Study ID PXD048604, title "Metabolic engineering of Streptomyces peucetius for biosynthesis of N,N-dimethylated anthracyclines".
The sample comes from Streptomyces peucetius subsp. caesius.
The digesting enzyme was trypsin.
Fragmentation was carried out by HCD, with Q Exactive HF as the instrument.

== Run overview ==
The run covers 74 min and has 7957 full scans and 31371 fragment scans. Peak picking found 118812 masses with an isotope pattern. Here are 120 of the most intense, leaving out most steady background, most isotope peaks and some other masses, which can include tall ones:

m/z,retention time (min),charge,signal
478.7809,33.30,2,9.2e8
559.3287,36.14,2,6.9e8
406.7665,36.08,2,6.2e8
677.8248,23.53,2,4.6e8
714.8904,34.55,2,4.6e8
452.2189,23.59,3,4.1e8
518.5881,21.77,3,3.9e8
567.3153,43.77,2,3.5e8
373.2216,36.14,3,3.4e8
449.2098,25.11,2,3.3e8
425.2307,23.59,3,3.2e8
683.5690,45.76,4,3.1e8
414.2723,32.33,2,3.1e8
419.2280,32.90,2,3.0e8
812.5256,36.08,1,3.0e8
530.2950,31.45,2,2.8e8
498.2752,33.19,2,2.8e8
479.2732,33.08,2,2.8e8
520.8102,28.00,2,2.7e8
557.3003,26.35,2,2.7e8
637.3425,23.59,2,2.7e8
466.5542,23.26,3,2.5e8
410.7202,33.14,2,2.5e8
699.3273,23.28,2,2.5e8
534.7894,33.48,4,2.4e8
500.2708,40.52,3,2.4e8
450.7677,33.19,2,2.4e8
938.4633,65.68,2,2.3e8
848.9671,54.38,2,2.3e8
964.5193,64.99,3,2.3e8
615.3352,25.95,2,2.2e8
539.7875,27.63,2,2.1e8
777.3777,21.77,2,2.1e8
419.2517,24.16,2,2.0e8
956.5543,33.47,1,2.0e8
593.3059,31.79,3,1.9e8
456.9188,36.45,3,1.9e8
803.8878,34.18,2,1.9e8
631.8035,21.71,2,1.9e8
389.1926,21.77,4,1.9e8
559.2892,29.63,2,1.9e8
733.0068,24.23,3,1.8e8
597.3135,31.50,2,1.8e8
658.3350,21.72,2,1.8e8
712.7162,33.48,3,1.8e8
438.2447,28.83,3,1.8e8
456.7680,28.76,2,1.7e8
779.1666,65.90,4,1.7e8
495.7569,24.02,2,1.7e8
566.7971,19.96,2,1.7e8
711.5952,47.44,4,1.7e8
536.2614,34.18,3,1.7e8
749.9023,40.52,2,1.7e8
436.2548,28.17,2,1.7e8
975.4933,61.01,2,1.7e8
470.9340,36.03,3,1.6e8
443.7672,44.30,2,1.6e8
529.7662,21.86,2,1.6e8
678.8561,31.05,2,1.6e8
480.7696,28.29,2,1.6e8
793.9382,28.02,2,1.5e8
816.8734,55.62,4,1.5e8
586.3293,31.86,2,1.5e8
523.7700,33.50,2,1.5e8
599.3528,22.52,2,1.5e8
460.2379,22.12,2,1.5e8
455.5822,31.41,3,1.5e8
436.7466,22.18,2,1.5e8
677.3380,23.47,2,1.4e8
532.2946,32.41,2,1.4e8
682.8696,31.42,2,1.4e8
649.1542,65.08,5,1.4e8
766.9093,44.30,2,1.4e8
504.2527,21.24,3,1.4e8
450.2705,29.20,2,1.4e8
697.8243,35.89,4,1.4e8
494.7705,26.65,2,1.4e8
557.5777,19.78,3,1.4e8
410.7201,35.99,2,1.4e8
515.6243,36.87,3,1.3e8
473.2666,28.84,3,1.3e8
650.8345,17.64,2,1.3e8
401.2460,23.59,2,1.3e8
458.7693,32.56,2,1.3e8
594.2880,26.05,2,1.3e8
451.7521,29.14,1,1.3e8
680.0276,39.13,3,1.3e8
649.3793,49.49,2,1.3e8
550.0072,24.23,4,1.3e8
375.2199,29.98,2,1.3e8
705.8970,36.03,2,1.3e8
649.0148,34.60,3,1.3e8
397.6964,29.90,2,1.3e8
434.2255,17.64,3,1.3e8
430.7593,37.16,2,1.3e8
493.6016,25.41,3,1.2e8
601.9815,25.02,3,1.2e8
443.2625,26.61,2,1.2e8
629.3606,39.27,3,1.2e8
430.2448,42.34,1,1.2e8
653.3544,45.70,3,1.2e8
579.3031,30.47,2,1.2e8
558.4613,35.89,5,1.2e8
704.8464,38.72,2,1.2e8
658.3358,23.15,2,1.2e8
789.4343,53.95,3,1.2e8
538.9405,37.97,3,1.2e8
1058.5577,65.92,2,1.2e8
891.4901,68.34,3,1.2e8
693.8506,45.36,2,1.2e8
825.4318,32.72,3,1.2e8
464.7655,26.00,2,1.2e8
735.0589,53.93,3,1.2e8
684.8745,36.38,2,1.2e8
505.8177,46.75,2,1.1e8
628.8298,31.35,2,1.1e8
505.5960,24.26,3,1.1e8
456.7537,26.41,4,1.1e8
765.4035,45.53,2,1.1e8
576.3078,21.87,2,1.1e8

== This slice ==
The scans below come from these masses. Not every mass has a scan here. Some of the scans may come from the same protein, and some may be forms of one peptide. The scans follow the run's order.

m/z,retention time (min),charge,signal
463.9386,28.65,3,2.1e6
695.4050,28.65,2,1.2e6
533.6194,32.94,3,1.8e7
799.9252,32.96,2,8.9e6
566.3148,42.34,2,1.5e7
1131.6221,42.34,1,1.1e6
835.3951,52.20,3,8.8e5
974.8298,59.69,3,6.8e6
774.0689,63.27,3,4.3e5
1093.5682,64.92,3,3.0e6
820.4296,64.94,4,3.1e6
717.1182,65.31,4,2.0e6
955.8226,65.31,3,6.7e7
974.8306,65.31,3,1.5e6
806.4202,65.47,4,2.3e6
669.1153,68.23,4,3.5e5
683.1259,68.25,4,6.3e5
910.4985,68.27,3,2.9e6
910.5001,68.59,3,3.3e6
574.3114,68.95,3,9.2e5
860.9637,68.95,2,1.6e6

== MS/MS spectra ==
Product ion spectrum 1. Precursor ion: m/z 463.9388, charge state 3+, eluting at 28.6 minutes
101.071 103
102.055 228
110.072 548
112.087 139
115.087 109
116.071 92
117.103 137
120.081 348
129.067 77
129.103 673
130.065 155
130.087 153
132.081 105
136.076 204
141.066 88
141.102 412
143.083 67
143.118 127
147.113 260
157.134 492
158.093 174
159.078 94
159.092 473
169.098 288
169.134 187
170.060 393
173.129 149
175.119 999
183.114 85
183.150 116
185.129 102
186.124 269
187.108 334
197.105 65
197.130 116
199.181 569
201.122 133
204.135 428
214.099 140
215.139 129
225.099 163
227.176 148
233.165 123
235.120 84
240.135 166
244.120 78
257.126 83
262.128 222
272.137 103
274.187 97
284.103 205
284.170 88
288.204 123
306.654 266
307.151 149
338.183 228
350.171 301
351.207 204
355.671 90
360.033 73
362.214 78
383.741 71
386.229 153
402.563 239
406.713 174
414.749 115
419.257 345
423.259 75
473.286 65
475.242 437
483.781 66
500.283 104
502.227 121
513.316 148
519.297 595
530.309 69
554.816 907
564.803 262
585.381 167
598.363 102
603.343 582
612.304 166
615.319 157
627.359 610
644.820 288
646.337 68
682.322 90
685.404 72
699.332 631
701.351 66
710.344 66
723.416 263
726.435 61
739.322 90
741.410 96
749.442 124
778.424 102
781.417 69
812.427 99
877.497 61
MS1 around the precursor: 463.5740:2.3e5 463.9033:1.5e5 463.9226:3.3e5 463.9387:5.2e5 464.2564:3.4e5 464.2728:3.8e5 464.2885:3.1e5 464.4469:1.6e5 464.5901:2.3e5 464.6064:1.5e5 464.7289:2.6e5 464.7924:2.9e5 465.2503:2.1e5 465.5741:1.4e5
Annotated peaks:
* 175.119 = y1+
* 513.316 = y5+
* 383.741 = y7++
* 419.257 = y8++
* 483.781 = y9++
* 519.297 = y10++
* 554.816 = y11++
* 603.343 = y12++
* 402.563 = y12+++
* 185.129 = b2+
* 877.497 = b9+
* 158.093 = y1-NH3+
* 749.442 = y7-NH3+
* 157.134 = a2+
* 240.135 = internal PAA
* 102.055 = Imm-E
* 112.087 = Imm-R-NH3
Interpretation: ALPAAEAPRPVAAR
Confidence: 0.99

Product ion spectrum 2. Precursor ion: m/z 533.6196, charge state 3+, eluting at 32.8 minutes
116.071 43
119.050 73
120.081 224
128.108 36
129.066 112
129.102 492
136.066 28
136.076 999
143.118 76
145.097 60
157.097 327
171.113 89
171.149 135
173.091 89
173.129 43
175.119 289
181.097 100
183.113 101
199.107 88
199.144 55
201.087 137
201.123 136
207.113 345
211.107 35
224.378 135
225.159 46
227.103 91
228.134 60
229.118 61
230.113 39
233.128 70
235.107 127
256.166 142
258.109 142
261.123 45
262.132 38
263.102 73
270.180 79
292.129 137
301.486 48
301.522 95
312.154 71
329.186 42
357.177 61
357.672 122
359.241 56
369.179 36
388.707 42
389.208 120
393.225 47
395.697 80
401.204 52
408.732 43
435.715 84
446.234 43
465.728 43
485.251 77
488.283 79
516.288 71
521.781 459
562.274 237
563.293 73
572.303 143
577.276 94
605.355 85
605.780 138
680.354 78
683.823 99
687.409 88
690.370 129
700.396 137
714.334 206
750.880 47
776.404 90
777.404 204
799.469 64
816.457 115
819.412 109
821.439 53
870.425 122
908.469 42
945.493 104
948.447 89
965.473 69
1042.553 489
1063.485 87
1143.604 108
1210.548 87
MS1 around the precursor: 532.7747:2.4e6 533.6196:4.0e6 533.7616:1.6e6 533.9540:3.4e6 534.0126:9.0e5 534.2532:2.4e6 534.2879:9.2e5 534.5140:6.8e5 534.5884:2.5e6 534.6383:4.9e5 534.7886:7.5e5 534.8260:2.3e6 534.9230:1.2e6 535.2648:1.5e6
Annotated peaks:
* 175.119 = y1+
* 359.241 = y3+
* 488.283 = y4+
* 687.409 = y6+
* 816.457 = y7+
* 408.732 = y7++
* 945.493 = y8+
* 1042.553 = y9+
* 521.781 = y9++
* 1143.604 = y10+
* 572.303 = y10++
* 157.097 = b2+
* 228.134 = b3+
* 357.177 = b4+
* 563.293 = y10-H2O++
* 129.102 = a2+
* 258.109 = internal GAE
* 401.204 = internal AEVT
Interpretation: VGAEVTPEEAKELAR
Confidence: 0.99
Source protein: RidA family protein (OGH68_20035, A0ABY6ICR8)
Likely also present: AYGVFDEEKGC(cam)AVR (3+, m/z 534.25): b2+ 235.107, b3+ 292.129, y5+ 562.274, y6+ 690.370, y7+ 819.412, y9+ 1063.485, y10+ 1210.548

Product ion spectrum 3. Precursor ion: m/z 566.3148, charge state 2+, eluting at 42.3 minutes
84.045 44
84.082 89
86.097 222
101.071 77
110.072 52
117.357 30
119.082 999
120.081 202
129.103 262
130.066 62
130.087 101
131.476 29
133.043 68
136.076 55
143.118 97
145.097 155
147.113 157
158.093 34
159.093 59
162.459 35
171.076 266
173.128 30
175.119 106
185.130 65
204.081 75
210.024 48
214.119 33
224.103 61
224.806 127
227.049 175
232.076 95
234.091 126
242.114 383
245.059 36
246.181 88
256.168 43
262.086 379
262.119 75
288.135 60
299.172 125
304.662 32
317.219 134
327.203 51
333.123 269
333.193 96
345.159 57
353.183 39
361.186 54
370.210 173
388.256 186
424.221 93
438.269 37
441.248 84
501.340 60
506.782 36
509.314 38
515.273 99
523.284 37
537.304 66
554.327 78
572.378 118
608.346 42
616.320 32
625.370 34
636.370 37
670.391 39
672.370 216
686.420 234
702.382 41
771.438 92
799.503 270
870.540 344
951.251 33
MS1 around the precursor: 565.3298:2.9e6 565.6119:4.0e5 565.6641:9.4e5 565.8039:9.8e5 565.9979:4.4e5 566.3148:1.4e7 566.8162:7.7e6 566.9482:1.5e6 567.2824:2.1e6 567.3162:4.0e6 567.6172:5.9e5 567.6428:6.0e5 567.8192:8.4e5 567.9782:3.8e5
Annotated peaks:
* 147.113 = y1+
* 246.181 = y2+
* 317.219 = y3+
* 388.256 = y4+
* 501.340 = y5+
* 572.378 = y6+
* 686.420 = y7+
* 799.503 = y8+
* 870.540 = y9+
* 262.086 = b2+
* 333.123 = b3+
* 129.103 = y1-H2O+
* 130.087 = y1-NH3+
* 234.091 = a2+
* 256.168 = internal ALA
* 299.172 = internal ALN
* 327.203 = internal ALAA
* 345.159 = internal C(cam)AL
* 370.210 = internal ALNA
* 84.082 = Imm-K-NH3
* 86.097 = Imm-L/I
* 133.043 = Imm-C(cam)
Interpretation: TC(cam)ALNALAAVK
Confidence: 0.99
Source protein: RidA family protein (OGH68_20035, A0ABY6ICR8)

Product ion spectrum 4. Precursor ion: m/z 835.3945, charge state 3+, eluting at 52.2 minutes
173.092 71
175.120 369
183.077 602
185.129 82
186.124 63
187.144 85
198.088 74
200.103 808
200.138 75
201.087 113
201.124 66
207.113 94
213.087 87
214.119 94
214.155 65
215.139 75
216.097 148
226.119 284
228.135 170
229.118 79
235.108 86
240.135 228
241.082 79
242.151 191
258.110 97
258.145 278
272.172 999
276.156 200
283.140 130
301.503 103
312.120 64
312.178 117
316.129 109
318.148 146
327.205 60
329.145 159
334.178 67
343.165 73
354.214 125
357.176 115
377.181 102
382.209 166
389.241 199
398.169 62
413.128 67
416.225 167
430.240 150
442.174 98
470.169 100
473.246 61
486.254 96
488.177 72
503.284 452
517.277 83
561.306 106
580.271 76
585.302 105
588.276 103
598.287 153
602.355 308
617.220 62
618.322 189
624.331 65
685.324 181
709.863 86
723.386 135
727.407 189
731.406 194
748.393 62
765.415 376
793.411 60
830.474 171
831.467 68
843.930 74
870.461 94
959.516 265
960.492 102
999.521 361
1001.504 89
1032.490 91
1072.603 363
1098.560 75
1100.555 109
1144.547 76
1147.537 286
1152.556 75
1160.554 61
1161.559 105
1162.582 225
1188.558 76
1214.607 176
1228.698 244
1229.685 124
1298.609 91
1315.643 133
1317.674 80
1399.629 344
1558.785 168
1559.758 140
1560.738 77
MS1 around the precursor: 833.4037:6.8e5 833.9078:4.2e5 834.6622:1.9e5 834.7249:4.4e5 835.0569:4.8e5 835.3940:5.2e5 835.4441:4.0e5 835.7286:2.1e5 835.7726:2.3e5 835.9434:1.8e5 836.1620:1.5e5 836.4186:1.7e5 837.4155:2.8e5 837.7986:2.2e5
Annotated peaks:
* 276.156 = y2+
* 389.241 = y3+
* 503.284 = y4+
* 602.355 = y5+
* 765.415 = y6+
* 999.521 = y8+
* 1100.555 = y9+
* 1214.607 = y10+
* 843.930 = y14++
* 200.103 = b2+
* 329.145 = b3+
* 258.145 = y2-H2O+
* 486.254 = y4-NH3+
* 748.393 = y6-NH3+
* 183.077 = b2-NH3+
* 312.120 = b3-NH3+
* 327.205 = internal VNL
* 334.178 = internal AYV
* 357.176 = internal NLE
* 377.181 = internal YVN
* 398.169 = internal YAY
* 488.177 = internal EGDW
Interpretation: AQEGDWEKGWTNTYAYVNLEK via the M+2 peak
Confidence: 0.99

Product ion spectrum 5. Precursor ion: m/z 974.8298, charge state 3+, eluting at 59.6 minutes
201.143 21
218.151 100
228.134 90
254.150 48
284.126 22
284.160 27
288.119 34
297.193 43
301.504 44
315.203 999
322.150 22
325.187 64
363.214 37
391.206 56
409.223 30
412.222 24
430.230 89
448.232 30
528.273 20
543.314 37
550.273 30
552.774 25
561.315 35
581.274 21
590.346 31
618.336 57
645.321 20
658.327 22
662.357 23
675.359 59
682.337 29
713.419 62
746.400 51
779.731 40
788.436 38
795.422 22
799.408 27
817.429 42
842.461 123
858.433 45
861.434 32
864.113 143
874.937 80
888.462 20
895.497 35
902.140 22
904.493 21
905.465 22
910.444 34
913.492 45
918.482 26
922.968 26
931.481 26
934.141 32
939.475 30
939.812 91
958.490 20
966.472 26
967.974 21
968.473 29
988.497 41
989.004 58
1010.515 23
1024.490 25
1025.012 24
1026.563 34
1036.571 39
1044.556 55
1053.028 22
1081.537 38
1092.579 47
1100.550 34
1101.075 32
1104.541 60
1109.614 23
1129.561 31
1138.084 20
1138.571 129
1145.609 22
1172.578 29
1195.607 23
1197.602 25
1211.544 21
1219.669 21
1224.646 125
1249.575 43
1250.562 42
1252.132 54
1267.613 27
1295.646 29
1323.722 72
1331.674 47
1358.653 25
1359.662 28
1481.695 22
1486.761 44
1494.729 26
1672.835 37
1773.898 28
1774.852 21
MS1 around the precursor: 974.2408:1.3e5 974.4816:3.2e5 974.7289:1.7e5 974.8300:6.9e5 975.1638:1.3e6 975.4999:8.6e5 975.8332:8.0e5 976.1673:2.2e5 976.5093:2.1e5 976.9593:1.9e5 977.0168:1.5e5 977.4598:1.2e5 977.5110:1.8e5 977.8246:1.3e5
Annotated peaks: none
Interpretation: not identified

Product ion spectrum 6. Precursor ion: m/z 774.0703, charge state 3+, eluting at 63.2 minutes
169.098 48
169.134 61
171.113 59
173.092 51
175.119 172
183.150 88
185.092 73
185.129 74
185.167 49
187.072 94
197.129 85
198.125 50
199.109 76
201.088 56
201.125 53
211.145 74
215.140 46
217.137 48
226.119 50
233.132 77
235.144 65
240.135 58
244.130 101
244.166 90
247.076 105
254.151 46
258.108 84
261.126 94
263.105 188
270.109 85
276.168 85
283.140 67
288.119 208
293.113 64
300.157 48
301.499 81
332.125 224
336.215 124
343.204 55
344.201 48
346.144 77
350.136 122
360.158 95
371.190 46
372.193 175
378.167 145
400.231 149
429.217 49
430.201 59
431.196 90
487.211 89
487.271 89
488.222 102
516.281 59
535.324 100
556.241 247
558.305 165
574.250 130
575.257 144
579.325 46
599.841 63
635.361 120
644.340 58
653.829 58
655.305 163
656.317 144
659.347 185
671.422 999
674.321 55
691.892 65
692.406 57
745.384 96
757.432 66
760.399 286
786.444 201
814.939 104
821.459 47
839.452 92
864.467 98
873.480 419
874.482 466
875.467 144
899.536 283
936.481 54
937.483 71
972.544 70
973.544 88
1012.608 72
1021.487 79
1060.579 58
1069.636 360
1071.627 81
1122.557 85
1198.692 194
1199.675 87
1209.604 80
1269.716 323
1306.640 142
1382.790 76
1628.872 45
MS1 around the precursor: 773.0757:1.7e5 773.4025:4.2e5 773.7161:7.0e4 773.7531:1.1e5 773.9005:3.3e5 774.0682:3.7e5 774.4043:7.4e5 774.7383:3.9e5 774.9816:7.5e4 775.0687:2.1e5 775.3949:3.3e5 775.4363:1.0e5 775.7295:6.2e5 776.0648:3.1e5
Annotated peaks:
* 175.119 = y1+
* 276.168 = y2+
* 671.422 = y6+
* 336.215 = y6++
* 786.444 = y7+
* 899.536 = y8+
* 1012.608 = y9+
* 1069.636 = y10+
* 535.324 = y10++
* 1198.692 = y11+
* 599.841 = y11++
* 1269.716 = y12+
* 635.361 = y12++
* 1382.790 = y13+
* 691.892 = y13++
* 757.432 = y14++
* 1628.872 = y15+
* 814.939 = y15++
* 864.467 = y16++
* 244.130 = b3+
* 430.201 = b5+
* 937.483 = y17-NH3++
* 226.119 = b3-H2O+
* 283.140 = b4-H2O+
* 575.257 = b6-H2O+
* 674.321 = b7-H2O+
* 258.108 = internal AEG
* 270.109 = internal TGE-H2O
* 288.119 = internal TGE
* 300.157 = internal EGI
* 332.125 = internal GEY-H2O
* 346.144 = internal VDM
* 350.136 = internal GEY
* 360.158 = internal DMI
* 371.190 = internal IAEG
* 378.167 = internal YVD
* 431.196 = internal DMIA
Interpretation: AATGEYVDMIAEGIIDPAKVTR
Confidence: 0.99
Source protein: Chaperonin GroEL (groL, A0ABY6I7C9)

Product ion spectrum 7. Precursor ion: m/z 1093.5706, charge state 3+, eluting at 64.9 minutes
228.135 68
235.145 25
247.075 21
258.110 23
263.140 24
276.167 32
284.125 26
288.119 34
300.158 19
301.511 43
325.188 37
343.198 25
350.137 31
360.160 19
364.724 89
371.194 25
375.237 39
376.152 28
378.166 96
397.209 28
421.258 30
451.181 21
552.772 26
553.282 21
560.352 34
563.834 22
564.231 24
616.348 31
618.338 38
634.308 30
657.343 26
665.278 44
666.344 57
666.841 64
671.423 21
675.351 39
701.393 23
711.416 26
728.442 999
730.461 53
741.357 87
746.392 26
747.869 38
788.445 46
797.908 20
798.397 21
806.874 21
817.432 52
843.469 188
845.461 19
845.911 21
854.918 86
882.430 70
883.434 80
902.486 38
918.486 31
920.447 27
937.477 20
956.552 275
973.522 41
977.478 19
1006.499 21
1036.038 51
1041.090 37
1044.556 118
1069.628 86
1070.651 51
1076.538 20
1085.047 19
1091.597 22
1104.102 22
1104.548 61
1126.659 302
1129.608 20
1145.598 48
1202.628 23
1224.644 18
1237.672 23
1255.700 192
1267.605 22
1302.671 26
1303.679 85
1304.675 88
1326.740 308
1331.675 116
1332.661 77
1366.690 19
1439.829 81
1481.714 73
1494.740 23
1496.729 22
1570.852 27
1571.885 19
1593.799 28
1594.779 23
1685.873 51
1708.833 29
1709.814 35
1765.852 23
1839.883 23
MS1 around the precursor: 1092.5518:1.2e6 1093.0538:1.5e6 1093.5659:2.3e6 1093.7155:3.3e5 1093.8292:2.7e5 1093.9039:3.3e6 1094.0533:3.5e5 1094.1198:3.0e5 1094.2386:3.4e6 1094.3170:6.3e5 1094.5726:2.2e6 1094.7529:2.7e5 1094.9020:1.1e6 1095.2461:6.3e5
Annotated peaks:
* 276.167 = y2+
* 375.237 = y3+
* 560.352 = y4+
* 728.442 = y6+
* 364.724 = y6++
* 843.469 = y7+
* 956.552 = y8+
* 1069.628 = y9+
* 1126.659 = y10+
* 563.834 = y10++
* 1255.700 = y11+
* 1326.740 = y12+
* 1439.829 = y13+
* 1570.852 = y14+
* 1685.873 = y15+
* 1302.671 = y24++
* 228.135 = b2+
* 325.188 = b3+
* 618.338 = b6+
* 675.351 = b7+
* 788.445 = b8+
* 902.486 = b9+
* 973.522 = b10+
* 1044.556 = b11+
* 1145.598 = b12+
* 1202.628 = b13+
* 1331.675 = b14+
* 666.344 = b14++
* 1494.740 = b15+
* 747.869 = b15++
* 1593.799 = b16+
* 1708.833 = b17+
* 854.918 = b17++
* 1839.883 = b18+
* 920.447 = b18++
* 711.416 = y6-NH3+
* 657.343 = b7-H2O+
* 845.911 = b17-H2O++
* 1267.605 = b25-NH3++
* 1303.679 = a14+
* 235.145 = internal YV-CO
* 247.075 = internal DM
* 258.110 = internal AEG
* 263.140 = internal YV
* 284.125 = internal DPA
* 288.119 = internal TGE
* 300.158 = internal EGI
* 350.137 = internal GEY
* 360.160 = internal DMI
* 371.194 = internal IAEG
* 378.166 = internal YVD
* 397.209 = internal IDPA
* 451.181 = internal TGEY
* 666.841 = b14++ isotope
* 1304.675 = a14+ isotope
Interpretation: NLPVGHGLNAATGEYVDMIAEGIIDPAK(cam)VTR
Confidence: 0.90
Source protein: Chaperonin GroEL (groL, A0ABY6I7C9)

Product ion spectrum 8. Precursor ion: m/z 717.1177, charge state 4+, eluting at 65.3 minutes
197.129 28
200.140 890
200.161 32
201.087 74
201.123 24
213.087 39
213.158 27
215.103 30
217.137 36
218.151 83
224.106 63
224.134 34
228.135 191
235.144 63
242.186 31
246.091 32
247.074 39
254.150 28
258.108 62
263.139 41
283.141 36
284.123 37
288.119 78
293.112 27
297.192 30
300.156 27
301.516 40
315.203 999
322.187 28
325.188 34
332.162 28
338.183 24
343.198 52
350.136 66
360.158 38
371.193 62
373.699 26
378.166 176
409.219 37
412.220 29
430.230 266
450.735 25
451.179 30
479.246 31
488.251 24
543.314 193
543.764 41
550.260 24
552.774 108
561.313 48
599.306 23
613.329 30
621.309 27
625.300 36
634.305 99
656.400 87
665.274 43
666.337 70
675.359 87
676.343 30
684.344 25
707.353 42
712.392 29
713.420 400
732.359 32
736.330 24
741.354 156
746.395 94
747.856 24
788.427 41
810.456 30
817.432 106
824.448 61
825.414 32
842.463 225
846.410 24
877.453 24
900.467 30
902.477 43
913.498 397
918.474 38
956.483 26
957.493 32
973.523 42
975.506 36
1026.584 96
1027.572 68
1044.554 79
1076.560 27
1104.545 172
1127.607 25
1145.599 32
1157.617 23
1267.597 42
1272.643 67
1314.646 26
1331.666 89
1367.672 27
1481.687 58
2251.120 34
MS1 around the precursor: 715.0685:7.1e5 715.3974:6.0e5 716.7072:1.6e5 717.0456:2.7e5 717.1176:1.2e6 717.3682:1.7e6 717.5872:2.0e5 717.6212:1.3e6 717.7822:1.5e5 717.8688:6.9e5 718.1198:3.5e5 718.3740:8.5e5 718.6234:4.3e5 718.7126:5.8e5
Against scan 7, the neutral mass is about 413.25 Da lighter. Recurring here: that scan's b3+, b7+, b9+, b10+, b11+, b12+, b14+ and b14++. Shifted by that mass: scan 7's y6+ to 315.203 (y3+ here), y7+ to 430.230 (y4+ here), y8+ to 543.314 (y5+ here), y10+ to 713.420 (y7+ here), y11+ to 842.463 (y8+ here).
Annotated peaks:
* 218.151 = y2+
* 315.203 = y3+
* 430.230 = y4+
* 543.314 = y5+
* 656.400 = y6+
* 713.420 = y7+
* 842.463 = y8+
* 913.498 = y9+
* 1026.584 = y10+
* 1157.617 = y11+
* 1272.643 = y12+
* 228.135 = b2+
* 325.188 = b3+
* 675.359 = b7+
* 338.183 = b7++
* 902.477 = b9+
* 973.523 = b10+
* 1044.554 = b11+
* 1145.599 = b12+
* 1331.666 = b14+
* 666.337 = b14++
* 201.123 = y2-NH3+
* 412.220 = y4-H2O+
* 824.448 = y8-H2O+
* 1127.607 = b12-H2O+
* 1314.646 = b14-NH3+
* 846.410 = b17-NH3++
* 200.140 = a2+
* 297.192 = a3+
* 197.129 = internal PV
* 201.087 = internal AE
* 213.087 = internal DP
* 215.103 = internal VD
* 235.144 = internal YV-CO
* 247.074 = internal DM
* 254.150 = internal PVG
* 258.108 = internal AEG
* 263.139 = internal YV
* 284.123 = internal DPA
* 288.119 = internal TGE
* 293.112 = internal EY
* 300.156 = internal EGI
* 350.136 = internal GEY
* 360.158 = internal DMI
* 371.193 = internal IAEG
* 378.166 = internal YVD
* 561.313 = internal PVGHGL
Interpretation: NLPVGHGLNAATGEYVDMIAEGIIDPAK
Confidence: 0.99
Source protein: Chaperonin GroEL (groL, A0ABY6I7C9)

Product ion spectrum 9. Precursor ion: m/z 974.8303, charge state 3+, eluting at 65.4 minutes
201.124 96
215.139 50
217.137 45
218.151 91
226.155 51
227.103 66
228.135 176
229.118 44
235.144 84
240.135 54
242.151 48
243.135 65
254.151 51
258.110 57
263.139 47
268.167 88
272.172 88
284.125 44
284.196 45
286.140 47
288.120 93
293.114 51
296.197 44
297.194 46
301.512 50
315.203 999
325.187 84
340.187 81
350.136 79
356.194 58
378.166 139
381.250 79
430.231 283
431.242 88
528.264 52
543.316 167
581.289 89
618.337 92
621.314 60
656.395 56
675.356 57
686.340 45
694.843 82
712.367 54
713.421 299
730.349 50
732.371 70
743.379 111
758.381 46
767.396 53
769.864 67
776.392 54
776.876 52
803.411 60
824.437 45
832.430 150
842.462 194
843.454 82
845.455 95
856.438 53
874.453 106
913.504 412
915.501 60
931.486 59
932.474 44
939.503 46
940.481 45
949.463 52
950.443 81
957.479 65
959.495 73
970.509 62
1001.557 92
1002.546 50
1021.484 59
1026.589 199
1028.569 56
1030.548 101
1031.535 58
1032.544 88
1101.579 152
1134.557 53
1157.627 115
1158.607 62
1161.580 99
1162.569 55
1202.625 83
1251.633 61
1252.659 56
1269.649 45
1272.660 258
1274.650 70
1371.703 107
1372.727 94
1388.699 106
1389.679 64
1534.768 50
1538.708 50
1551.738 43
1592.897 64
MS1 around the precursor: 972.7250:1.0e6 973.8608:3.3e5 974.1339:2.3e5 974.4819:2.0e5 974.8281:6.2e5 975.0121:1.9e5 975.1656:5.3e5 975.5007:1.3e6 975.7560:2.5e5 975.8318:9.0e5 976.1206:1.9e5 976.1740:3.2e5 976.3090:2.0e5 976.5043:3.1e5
Relative to scan 8, the neutral mass is about 57.03 Da heavier. Shared peaks include scan 8's y5+, y6+, y7+, y8+, y9+, y10+, y11+ and y12+. Shifted by that mass: scan 8's b7+ to 732.371, b9+ to 959.495, b10+ to 1030.548, b11+ to 1101.579, b12+ to 1202.625.
Annotated peaks:
* 218.151 = y2+
* 315.203 = y3+
* 430.231 = y4+
* 543.316 = y5+
* 656.395 = y6+
* 713.421 = y7+
* 842.462 = y8+
* 913.504 = y9+
* 1026.589 = y10+
* 1157.627 = y11+
* 1272.660 = y12+
* 1371.703 = y13+
* 1534.768 = y14+
* 832.430 = y15++
* 228.135 = b2+
* 325.187 = b3+
* 675.356 = b6+
* 732.371 = b7+
* 845.455 = b8+
* 959.495 = b9+
* 1030.548 = b10+
* 1101.579 = b11+
* 1202.625 = b12+
* 1388.699 = b14+
* 694.843 = b14++
* 1551.738 = b15+
* 776.392 = b15++
* 201.124 = y2-NH3+
* 824.437 = y8-H2O+
* 621.314 = b13-H2O++
* 686.340 = b14-NH3++
* 297.194 = a3+
* 1002.546 = a10+
* 229.118 = internal ID
* 235.144 = internal YV-CO
* 254.151 = internal PVG
* 258.110 = internal AEG
* 263.139 = internal YV
* 284.125 = internal DPA
* 284.196 = internal GII
* 288.120 = internal TGE
* 293.114 = internal EY
* 350.136 = internal GEY
* 356.194 = internal GLNA
* 378.166 = internal YVD
* 618.337 = internal PVGH(cam)GL
Interpretation: NLPVGH(cam)GLNAATGEYVDMIAEGIIDPAK
Confidence: 0.65
Source protein: Chaperonin GroEL (groL, A0ABY6I7C9), if the peptide is right

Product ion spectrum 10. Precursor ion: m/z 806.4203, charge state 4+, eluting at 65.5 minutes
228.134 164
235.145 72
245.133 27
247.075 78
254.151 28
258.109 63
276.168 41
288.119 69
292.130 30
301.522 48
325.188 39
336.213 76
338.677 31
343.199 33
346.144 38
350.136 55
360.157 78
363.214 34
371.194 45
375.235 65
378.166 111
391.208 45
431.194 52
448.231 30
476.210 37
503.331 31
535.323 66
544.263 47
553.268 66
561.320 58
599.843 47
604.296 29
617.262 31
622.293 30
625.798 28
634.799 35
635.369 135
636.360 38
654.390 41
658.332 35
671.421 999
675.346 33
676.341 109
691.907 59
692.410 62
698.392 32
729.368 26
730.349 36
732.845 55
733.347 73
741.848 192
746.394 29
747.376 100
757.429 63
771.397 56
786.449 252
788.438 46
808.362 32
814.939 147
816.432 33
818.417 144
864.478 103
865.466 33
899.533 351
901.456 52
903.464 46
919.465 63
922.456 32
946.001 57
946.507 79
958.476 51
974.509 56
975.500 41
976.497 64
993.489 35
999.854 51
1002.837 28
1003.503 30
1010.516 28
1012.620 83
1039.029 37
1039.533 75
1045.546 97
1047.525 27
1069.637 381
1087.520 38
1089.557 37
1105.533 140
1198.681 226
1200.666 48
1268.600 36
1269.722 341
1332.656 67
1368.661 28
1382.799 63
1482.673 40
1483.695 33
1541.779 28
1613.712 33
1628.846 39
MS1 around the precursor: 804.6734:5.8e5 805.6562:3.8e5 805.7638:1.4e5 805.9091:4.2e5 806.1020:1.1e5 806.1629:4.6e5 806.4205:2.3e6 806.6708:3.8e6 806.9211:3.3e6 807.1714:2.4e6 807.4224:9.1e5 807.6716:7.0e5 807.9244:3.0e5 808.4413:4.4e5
Relative to scan 7, the neutral mass is about 56.04 Da lighter. The peaks in common include scan 7's b2+, b3+, b8+, y2+ and y3+.
Annotated peaks:
* 276.168 = y2+
* 375.235 = y3+
* 503.331 = y4+
* 671.421 = y6+
* 336.213 = y6++
* 786.449 = y7+
* 899.533 = y8+
* 1012.620 = y9+
* 1069.637 = y10+
* 535.323 = y10++
* 1198.681 = y11+
* 599.843 = y11++
* 1269.722 = y12+
* 635.369 = y12++
* 1382.799 = y13+
* 691.907 = y13++
* 757.429 = y14++
* 1628.846 = y15+
* 814.939 = y15++
* 864.478 = y16++
* 946.001 = y17++
* 1010.516 = y18++
* 1039.029 = y19++
* 1089.557 = y20++
* 228.134 = b2+
* 325.188 = b3+
* 788.438 = b8+
* 903.464 = b9+
* 974.509 = b10+
* 1045.546 = b11+
* 1332.656 = b14+
* 654.390 = y6-NH3+
* 658.332 = b7-NH3+
* 946.507 = a10+
* 245.133 = internal MI
* 247.075 = internal DM
* 254.151 = internal PVG
* 258.109 = internal N(deam)AA
* 288.119 = internal TGE
* 346.144 = internal VDM
* 350.136 = internal GEY
* 360.157 = internal DMI
* 371.194 = internal LN(deam)AA
* 378.166 = internal YVD
* 391.208 = internal PVGH
* 431.194 = internal DMIA
* 448.231 = internal PVGHG
* 692.410 = y13++ isotope
* 1039.533 = y19++ isotope
Interpretation: NLPVGHGLN(deam)AATGEYVDMIAEGIIDPAKVTR
Confidence: 0.95
Source protein: Chaperonin GroEL (groL, A0ABY6I7C9)

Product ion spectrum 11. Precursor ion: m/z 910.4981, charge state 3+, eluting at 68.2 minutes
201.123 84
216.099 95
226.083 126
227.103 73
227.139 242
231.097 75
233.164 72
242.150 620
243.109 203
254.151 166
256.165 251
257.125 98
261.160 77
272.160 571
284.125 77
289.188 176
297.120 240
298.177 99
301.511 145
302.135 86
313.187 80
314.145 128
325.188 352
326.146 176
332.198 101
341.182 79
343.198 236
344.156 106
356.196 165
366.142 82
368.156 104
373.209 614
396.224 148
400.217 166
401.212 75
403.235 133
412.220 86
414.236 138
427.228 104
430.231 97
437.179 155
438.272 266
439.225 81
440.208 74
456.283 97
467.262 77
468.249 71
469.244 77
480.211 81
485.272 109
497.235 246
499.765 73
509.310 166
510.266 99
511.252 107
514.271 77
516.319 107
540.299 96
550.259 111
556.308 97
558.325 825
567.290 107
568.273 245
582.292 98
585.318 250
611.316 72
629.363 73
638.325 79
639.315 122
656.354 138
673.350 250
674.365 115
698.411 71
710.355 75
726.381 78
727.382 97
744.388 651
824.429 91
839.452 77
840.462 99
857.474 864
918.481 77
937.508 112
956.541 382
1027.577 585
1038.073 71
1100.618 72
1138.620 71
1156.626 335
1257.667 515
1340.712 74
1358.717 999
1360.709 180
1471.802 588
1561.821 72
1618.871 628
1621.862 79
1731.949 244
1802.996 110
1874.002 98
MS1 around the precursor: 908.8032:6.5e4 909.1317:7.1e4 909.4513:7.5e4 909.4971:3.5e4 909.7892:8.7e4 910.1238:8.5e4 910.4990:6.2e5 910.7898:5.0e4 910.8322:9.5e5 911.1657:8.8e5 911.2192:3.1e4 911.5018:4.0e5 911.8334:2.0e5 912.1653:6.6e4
Annotated peaks:
* 373.209 = y3+
* 558.325 = y4+
* 673.350 = y5+
* 744.388 = y6+
* 857.474 = y7+
* 956.541 = y8+
* 1027.577 = y9+
* 1156.626 = y10+
* 1257.667 = y11+
* 1358.717 = y12+
* 1471.802 = y13+
* 1618.871 = y14+
* 1731.949 = y15+
* 1802.996 = y16+
* 937.508 = y17++
* 272.160 = b3+
* 400.217 = b4+
* 726.381 = y6-H2O+
* 839.452 = y7-H2O+
* 1138.620 = y10-H2O+
* 1340.712 = y12-H2O+
* 254.151 = b3-H2O+
* 497.235 = b5-NH3+
* 567.290 = b6-H2O+
* 568.273 = b6-NH3+
* 638.325 = b7-H2O+
* 639.315 = b7-NH3+
* 201.123 = internal SI
* 227.103 = internal PE
* 231.097 = internal TE
* 233.164 = internal LF-CO
* 242.150 = internal LQ
* 243.109 = internal QN
* 256.165 = internal IAA
* 257.125 = internal NAA
* 261.160 = internal LF
* 284.125 = internal TEA-H2O
* 302.135 = internal TEA
* 313.187 = internal ALQ
* 314.145 = internal QNA
* 332.198 = internal ALF
* 343.198 = internal AASI
* 344.156 = internal NAAS
* 403.235 = internal AALF
* 412.220 = internal K(cam)PE
* 427.228 = internal ALQN
* 485.272 = internal IADK(cam)
Interpretation: SALQNAASIAALFLTTEAVIADK(cam)PEK
Confidence: 0.60
Other possibilities: SALQNAASIAALFLTTEAVIADKPE(cam)K (0.10)
Source protein: Chaperonin GroEL (groL, A0ABY6I7C9), if the peptide is right

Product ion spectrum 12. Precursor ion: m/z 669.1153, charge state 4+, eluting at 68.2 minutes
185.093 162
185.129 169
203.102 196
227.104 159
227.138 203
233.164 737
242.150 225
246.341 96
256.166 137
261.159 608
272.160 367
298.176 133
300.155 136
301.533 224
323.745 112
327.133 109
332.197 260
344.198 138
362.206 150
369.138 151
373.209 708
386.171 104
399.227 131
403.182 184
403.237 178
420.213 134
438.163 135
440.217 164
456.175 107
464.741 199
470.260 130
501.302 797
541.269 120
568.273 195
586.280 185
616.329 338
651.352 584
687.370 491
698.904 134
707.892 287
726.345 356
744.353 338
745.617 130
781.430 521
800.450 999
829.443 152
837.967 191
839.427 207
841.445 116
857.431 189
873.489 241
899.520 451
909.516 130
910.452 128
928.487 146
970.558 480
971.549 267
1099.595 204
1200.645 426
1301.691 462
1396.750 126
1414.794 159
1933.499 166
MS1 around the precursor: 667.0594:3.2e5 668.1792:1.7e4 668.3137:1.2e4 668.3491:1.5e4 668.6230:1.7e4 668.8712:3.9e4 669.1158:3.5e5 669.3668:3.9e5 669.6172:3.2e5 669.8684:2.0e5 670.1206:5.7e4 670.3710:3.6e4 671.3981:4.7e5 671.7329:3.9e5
Annotated peaks:
* 373.209 = y3+
* 501.302 = y4+
* 616.329 = y5+
* 687.370 = y6+
* 800.450 = y7+
* 899.520 = y8+
* 970.558 = y9+
* 1099.595 = y10+
* 1200.645 = y11+
* 1301.691 = y12+
* 651.352 = y12++
* 1414.794 = y13+
* 707.892 = y13++
* 781.430 = y14++
* 837.967 = y15++
* 873.489 = y16++
* 272.160 = b3+
* 586.280 = b6+
* 744.353 = b8+
* 857.431 = b9+
* 928.487 = b10+
* 242.150 = y4-H2O++
* 300.155 = y5-NH3++
* 1396.750 = y13-H2O+
* 568.273 = b6-H2O+
* 726.345 = b8-H2O+
* 839.427 = b9-H2O+
* 910.452 = b10-H2O+
* 829.443 = a9+
* 185.093 = internal TT-H2O
* 185.129 = internal AL
* 203.102 = internal TT
* 227.104 = internal PE
* 233.164 = internal LF-CO
* 256.166 = internal IAA
* 261.159 = internal LF
* 332.197 = internal ALF
* 344.198 = internal FLT-H2O
* 362.206 = internal FLT
* 403.182 = internal TTEA
* 403.237 = internal AALF
Interpretation: SALQN(deam)AASIAALFLTTEAVIADKPEK
Confidence: 0.90
Other possibilities: SALQ(deam)NAASIAALFLTTEAVIADKPEK (0.10)
Source protein: Chaperonin GroEL (groL, A0ABY6I7C9)

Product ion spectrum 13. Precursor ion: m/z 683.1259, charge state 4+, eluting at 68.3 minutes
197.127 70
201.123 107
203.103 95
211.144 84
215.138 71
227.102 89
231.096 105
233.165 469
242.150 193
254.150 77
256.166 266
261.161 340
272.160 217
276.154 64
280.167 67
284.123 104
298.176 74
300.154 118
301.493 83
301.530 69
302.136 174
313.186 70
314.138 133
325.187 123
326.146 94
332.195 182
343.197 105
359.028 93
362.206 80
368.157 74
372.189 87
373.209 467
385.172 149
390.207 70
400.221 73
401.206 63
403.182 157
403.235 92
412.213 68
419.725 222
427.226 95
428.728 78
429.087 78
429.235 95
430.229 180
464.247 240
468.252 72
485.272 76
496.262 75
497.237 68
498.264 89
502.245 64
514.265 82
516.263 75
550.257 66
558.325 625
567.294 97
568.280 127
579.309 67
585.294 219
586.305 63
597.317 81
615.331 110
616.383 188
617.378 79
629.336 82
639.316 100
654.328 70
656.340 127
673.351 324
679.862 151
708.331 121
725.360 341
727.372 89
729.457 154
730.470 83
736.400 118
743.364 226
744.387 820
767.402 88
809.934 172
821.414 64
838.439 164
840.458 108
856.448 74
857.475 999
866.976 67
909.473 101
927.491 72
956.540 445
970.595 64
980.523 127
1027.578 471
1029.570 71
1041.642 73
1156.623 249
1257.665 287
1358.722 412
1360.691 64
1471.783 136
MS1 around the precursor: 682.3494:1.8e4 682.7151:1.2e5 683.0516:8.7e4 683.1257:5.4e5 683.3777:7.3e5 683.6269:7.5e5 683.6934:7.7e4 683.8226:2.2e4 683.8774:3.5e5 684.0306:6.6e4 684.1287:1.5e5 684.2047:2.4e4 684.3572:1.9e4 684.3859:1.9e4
Annotated peaks:
* 276.154 = y2+
* 373.209 = y3+
* 558.325 = y4+
* 673.351 = y5+
* 744.387 = y6+
* 857.475 = y7+
* 429.235 = y7++
* 956.540 = y8+
* 1027.578 = y9+
* 343.197 = y9+++
* 1156.623 = y10+
* 1257.665 = y11+
* 629.336 = y11++
* 1358.722 = y12+
* 679.862 = y12++
* 1471.783 = y13+
* 736.400 = y13++
* 809.934 = y14++
* 615.331 = y23++++
* 272.160 = b3+
* 400.221 = b4+
* 514.265 = b5+
* 585.294 = b6+
* 656.340 = b7+
* 743.364 = b8+
* 856.448 = b9+
* 927.491 = b10+
* 727.372 = y6-NH3+
* 840.458 = y7-NH3+
* 254.150 = b3-H2O+
* 497.237 = b5-NH3+
* 567.294 = b6-H2O+
* 568.280 = b6-NH3+
* 639.316 = b7-NH3+
* 725.360 = b8-H2O+
* 838.439 = b9-H2O+
* 909.473 = b10-H2O+
* 980.523 = b11-H2O+
* 197.127 = internal LT-H2O
* 201.123 = internal SI
* 203.103 = internal TT
* 215.138 = internal LT
* 227.102 = internal PE
* 231.096 = internal TE
* 233.165 = internal LF-CO
* 242.150 = internal LQ
* 256.166 = internal IAA
* 261.161 = internal LF
* 284.123 = internal TEA-H2O
* 300.154 = internal EAV
* 302.136 = internal TEA
* 313.186 = internal ALQ
* 332.195 = internal ALF
* 362.206 = internal FLT
* 372.189 = internal ADK(cam)
* 401.206 = internal TEAV
* 403.182 = internal TTEA
* 403.235 = internal AALF
* 485.272 = internal IADK(cam)
Interpretation: SALQNAASIAALFLTTEAVIADK(cam)PEK
Confidence: 0.65
Source protein: Chaperonin GroEL (groL, A0ABY6I7C9), if the peptide is right

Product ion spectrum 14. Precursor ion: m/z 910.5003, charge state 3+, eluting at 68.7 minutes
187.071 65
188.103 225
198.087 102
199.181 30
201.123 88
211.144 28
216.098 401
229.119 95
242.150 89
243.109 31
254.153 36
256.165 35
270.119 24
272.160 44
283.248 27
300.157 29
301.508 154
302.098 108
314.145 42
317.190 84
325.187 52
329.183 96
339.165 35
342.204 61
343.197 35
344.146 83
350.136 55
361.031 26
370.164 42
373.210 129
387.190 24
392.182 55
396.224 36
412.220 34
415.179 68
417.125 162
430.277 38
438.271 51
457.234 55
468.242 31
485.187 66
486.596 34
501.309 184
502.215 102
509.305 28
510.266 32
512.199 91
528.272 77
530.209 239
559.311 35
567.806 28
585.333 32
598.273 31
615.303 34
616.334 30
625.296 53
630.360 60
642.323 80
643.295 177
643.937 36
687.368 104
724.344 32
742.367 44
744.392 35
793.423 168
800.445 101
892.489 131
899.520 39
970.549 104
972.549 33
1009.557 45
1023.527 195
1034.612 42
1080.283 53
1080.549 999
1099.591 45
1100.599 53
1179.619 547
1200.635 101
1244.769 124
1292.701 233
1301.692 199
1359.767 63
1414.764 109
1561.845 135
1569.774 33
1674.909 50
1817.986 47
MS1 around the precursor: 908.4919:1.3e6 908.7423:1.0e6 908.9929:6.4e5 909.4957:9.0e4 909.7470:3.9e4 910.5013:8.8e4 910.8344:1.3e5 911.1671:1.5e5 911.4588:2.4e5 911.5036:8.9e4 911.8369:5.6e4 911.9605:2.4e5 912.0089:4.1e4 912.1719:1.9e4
Against scan 12, this peptide measures about 56.05 Da heavier. Recurring here: scan 12's y6+, y7+, y8+, y9+, y10+, y11+, y12+ and y13+. Shifted by that mass: that scan's b6+ to 642.323.
Annotated peaks:
* 373.210 = y3+
* 501.309 = y4+
* 616.334 = y5+
* 687.368 = y6+
* 800.445 = y7+
* 899.520 = y8+
* 970.549 = y9+
* 1099.591 = y10+
* 1200.635 = y11+
* 1301.692 = y12+
* 1414.764 = y13+
* 1561.845 = y14+
* 1674.909 = y15+
* 216.098 = b2+
* 329.183 = b3+
* 457.234 = b4+
* 642.323 = b6+
* 242.150 = y4-H2O++
* 300.157 = y5-NH3++
* 198.087 = b2-H2O+
* 625.296 = b6-NH3+
* 188.103 = a2+
* 256.165 = internal IAA
* 272.160 = internal ASI
* 314.145 = internal QNA
* 343.197 = internal AASI
* 412.220 = internal ADKP
* 1100.599 = y10+ isotope
Interpretation: (cam)-SALQNAASIAALFLTTEAVIADKPEK
Confidence: 0.70
Source protein: Chaperonin GroEL (groL, A0ABY6I7C9), if the peptide is right

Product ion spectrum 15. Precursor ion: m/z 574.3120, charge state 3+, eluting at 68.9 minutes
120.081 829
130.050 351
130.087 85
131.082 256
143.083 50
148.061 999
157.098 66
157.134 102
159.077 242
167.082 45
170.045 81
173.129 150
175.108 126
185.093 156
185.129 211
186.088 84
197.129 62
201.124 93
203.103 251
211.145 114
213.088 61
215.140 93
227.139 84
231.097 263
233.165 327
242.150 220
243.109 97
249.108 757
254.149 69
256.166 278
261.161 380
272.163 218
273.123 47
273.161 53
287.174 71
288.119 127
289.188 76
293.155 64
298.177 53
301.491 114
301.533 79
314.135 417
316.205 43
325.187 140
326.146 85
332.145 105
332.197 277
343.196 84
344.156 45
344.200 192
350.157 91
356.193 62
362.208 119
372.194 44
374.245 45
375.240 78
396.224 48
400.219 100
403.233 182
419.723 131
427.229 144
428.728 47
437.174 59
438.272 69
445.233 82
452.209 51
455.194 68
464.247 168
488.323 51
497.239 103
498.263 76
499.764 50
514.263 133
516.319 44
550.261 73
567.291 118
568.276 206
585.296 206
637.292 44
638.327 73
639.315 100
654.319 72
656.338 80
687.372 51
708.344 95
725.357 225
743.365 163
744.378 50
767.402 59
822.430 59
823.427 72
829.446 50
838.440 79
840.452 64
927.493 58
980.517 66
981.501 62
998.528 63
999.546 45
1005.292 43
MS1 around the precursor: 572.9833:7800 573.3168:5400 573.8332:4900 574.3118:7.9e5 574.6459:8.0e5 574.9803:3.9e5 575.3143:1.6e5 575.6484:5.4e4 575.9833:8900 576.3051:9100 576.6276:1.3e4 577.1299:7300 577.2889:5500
Annotated peaks:
* 148.061 = y1+
* 249.108 = y2+
* 350.157 = y3+
* 159.077 = b2+
* 272.163 = b3+
* 400.219 = b4+
* 514.263 = b5+
* 585.296 = b6+
* 656.338 = b7+
* 743.365 = b8+
* 927.493 = b10+
* 998.528 = b11+
* 130.050 = y1-H2O+
* 231.097 = y2-H2O+
* 332.145 = y3-H2O+
* 445.233 = y4-H2O+
* 254.149 = b3-H2O+
* 497.239 = b5-NH3+
* 567.291 = b6-H2O+
* 568.276 = b6-NH3+
* 638.327 = b7-H2O+
* 639.315 = b7-NH3+
* 725.357 = b8-H2O+
* 838.440 = b9-H2O+
* 980.517 = b11-H2O+
* 981.501 = b11-NH3+
* 131.082 = a2+
* 143.083 = internal AA
* 157.134 = internal AL-CO
* 173.129 = internal SI-CO
* 175.108 = internal TT-CO
* 185.093 = internal TT-H2O
* 185.129 = internal AL
* 186.088 = internal NA
* 197.129 = internal LT-H2O
* 201.124 = internal SI
* 203.103 = internal TT
* 215.140 = internal LT
* 233.165 = internal LF-CO
* 242.150 = internal LQ
* 243.109 = internal QN
* 256.166 = internal IAA
* 261.161 = internal LF
* 332.197 = internal ALF
* 343.196 = internal AASI
* 344.156 = internal NAAS
* 344.200 = internal FLT-H2O
* 356.193 = internal LQN
* 362.208 = internal FLT
* 374.245 = internal LFL
* 403.233 = internal AALF
* 427.229 = internal ALQN
* 120.081 = Imm-F
Interpretation: SALQNAASIAALFLTTE
Confidence: 0.99
Source protein: Chaperonin GroEL (groL, A0ABY6I7C9)

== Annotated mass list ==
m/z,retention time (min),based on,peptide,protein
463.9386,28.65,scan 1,ALPAAEAPRPVAAR,-
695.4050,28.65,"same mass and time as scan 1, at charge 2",ALPAAEAPRPVAAR,-
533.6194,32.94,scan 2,VGAEVTPEEAKELAR,RidA family protein (A0ABY6ICR8)
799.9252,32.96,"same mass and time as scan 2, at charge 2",VGAEVTPEEAKELAR,RidA family protein (A0ABY6ICR8)
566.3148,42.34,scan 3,TC(cam)ALNALAAVK,RidA family protein (A0ABY6ICR8)
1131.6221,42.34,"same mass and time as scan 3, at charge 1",TC(cam)ALNALAAVK,RidA family protein (A0ABY6ICR8)
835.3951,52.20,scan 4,AQEGDWEKGWTNTYAYVNLEK via the M+2 peak,-
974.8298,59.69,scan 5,unlabelled,-
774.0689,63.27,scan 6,AATGEYVDMIAEGIIDPAKVTR,groL
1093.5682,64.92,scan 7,NLPVGHGLNAATGEYVDMIAEGIIDPAK(cam)VTR,groL
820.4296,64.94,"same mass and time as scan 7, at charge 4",NLPVGHGLNAATGEYVDMIAEGIIDPAK(cam)VTR,groL
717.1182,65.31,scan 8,NLPVGHGLNAATGEYVDMIAEGIIDPAK,groL
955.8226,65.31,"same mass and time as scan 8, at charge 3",NLPVGHGLNAATGEYVDMIAEGIIDPAK,groL
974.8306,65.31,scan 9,NLPVGH(cam)GLNAATGEYVDMIAEGIIDPAK (uncertain),"groL, if the peptide is right"
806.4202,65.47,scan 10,NLPVGHGLN(deam)AATGEYVDMIAEGIIDPAKVTR,groL
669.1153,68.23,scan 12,SALQN(deam)AASIAALFLTTEAVIADKPEK (site uncertain),groL
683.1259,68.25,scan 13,SALQNAASIAALFLTTEAVIADK(cam)PEK (uncertain),"groL, if the peptide is right"
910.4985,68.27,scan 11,SALQNAASIAALFLTTEAVIADK(cam)PEK (uncertain),"groL, if the peptide is right"
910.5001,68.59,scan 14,(cam)-SALQNAASIAALFLTTEAVIADKPEK (uncertain),"groL, if the peptide is right"
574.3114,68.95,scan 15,SALQNAASIAALFLTTE,groL
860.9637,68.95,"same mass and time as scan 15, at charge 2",SALQNAASIAALFLTTE,groL

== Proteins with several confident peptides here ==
- Scans 2 and 3: 2 peptides of RidA family protein (OGH68_20035, A0ABY6ICR8). These scans cover residues 55-80 of its 158 residues.
- Scans 6, 7, 8, 10, 12 and 15: 5 peptides of Chaperonin GroEL (groL, A0ABY6I7C9). These scans cover residues 468-524 of its 540 residues. Scans 9, 11, 13 and 14 may belong here too.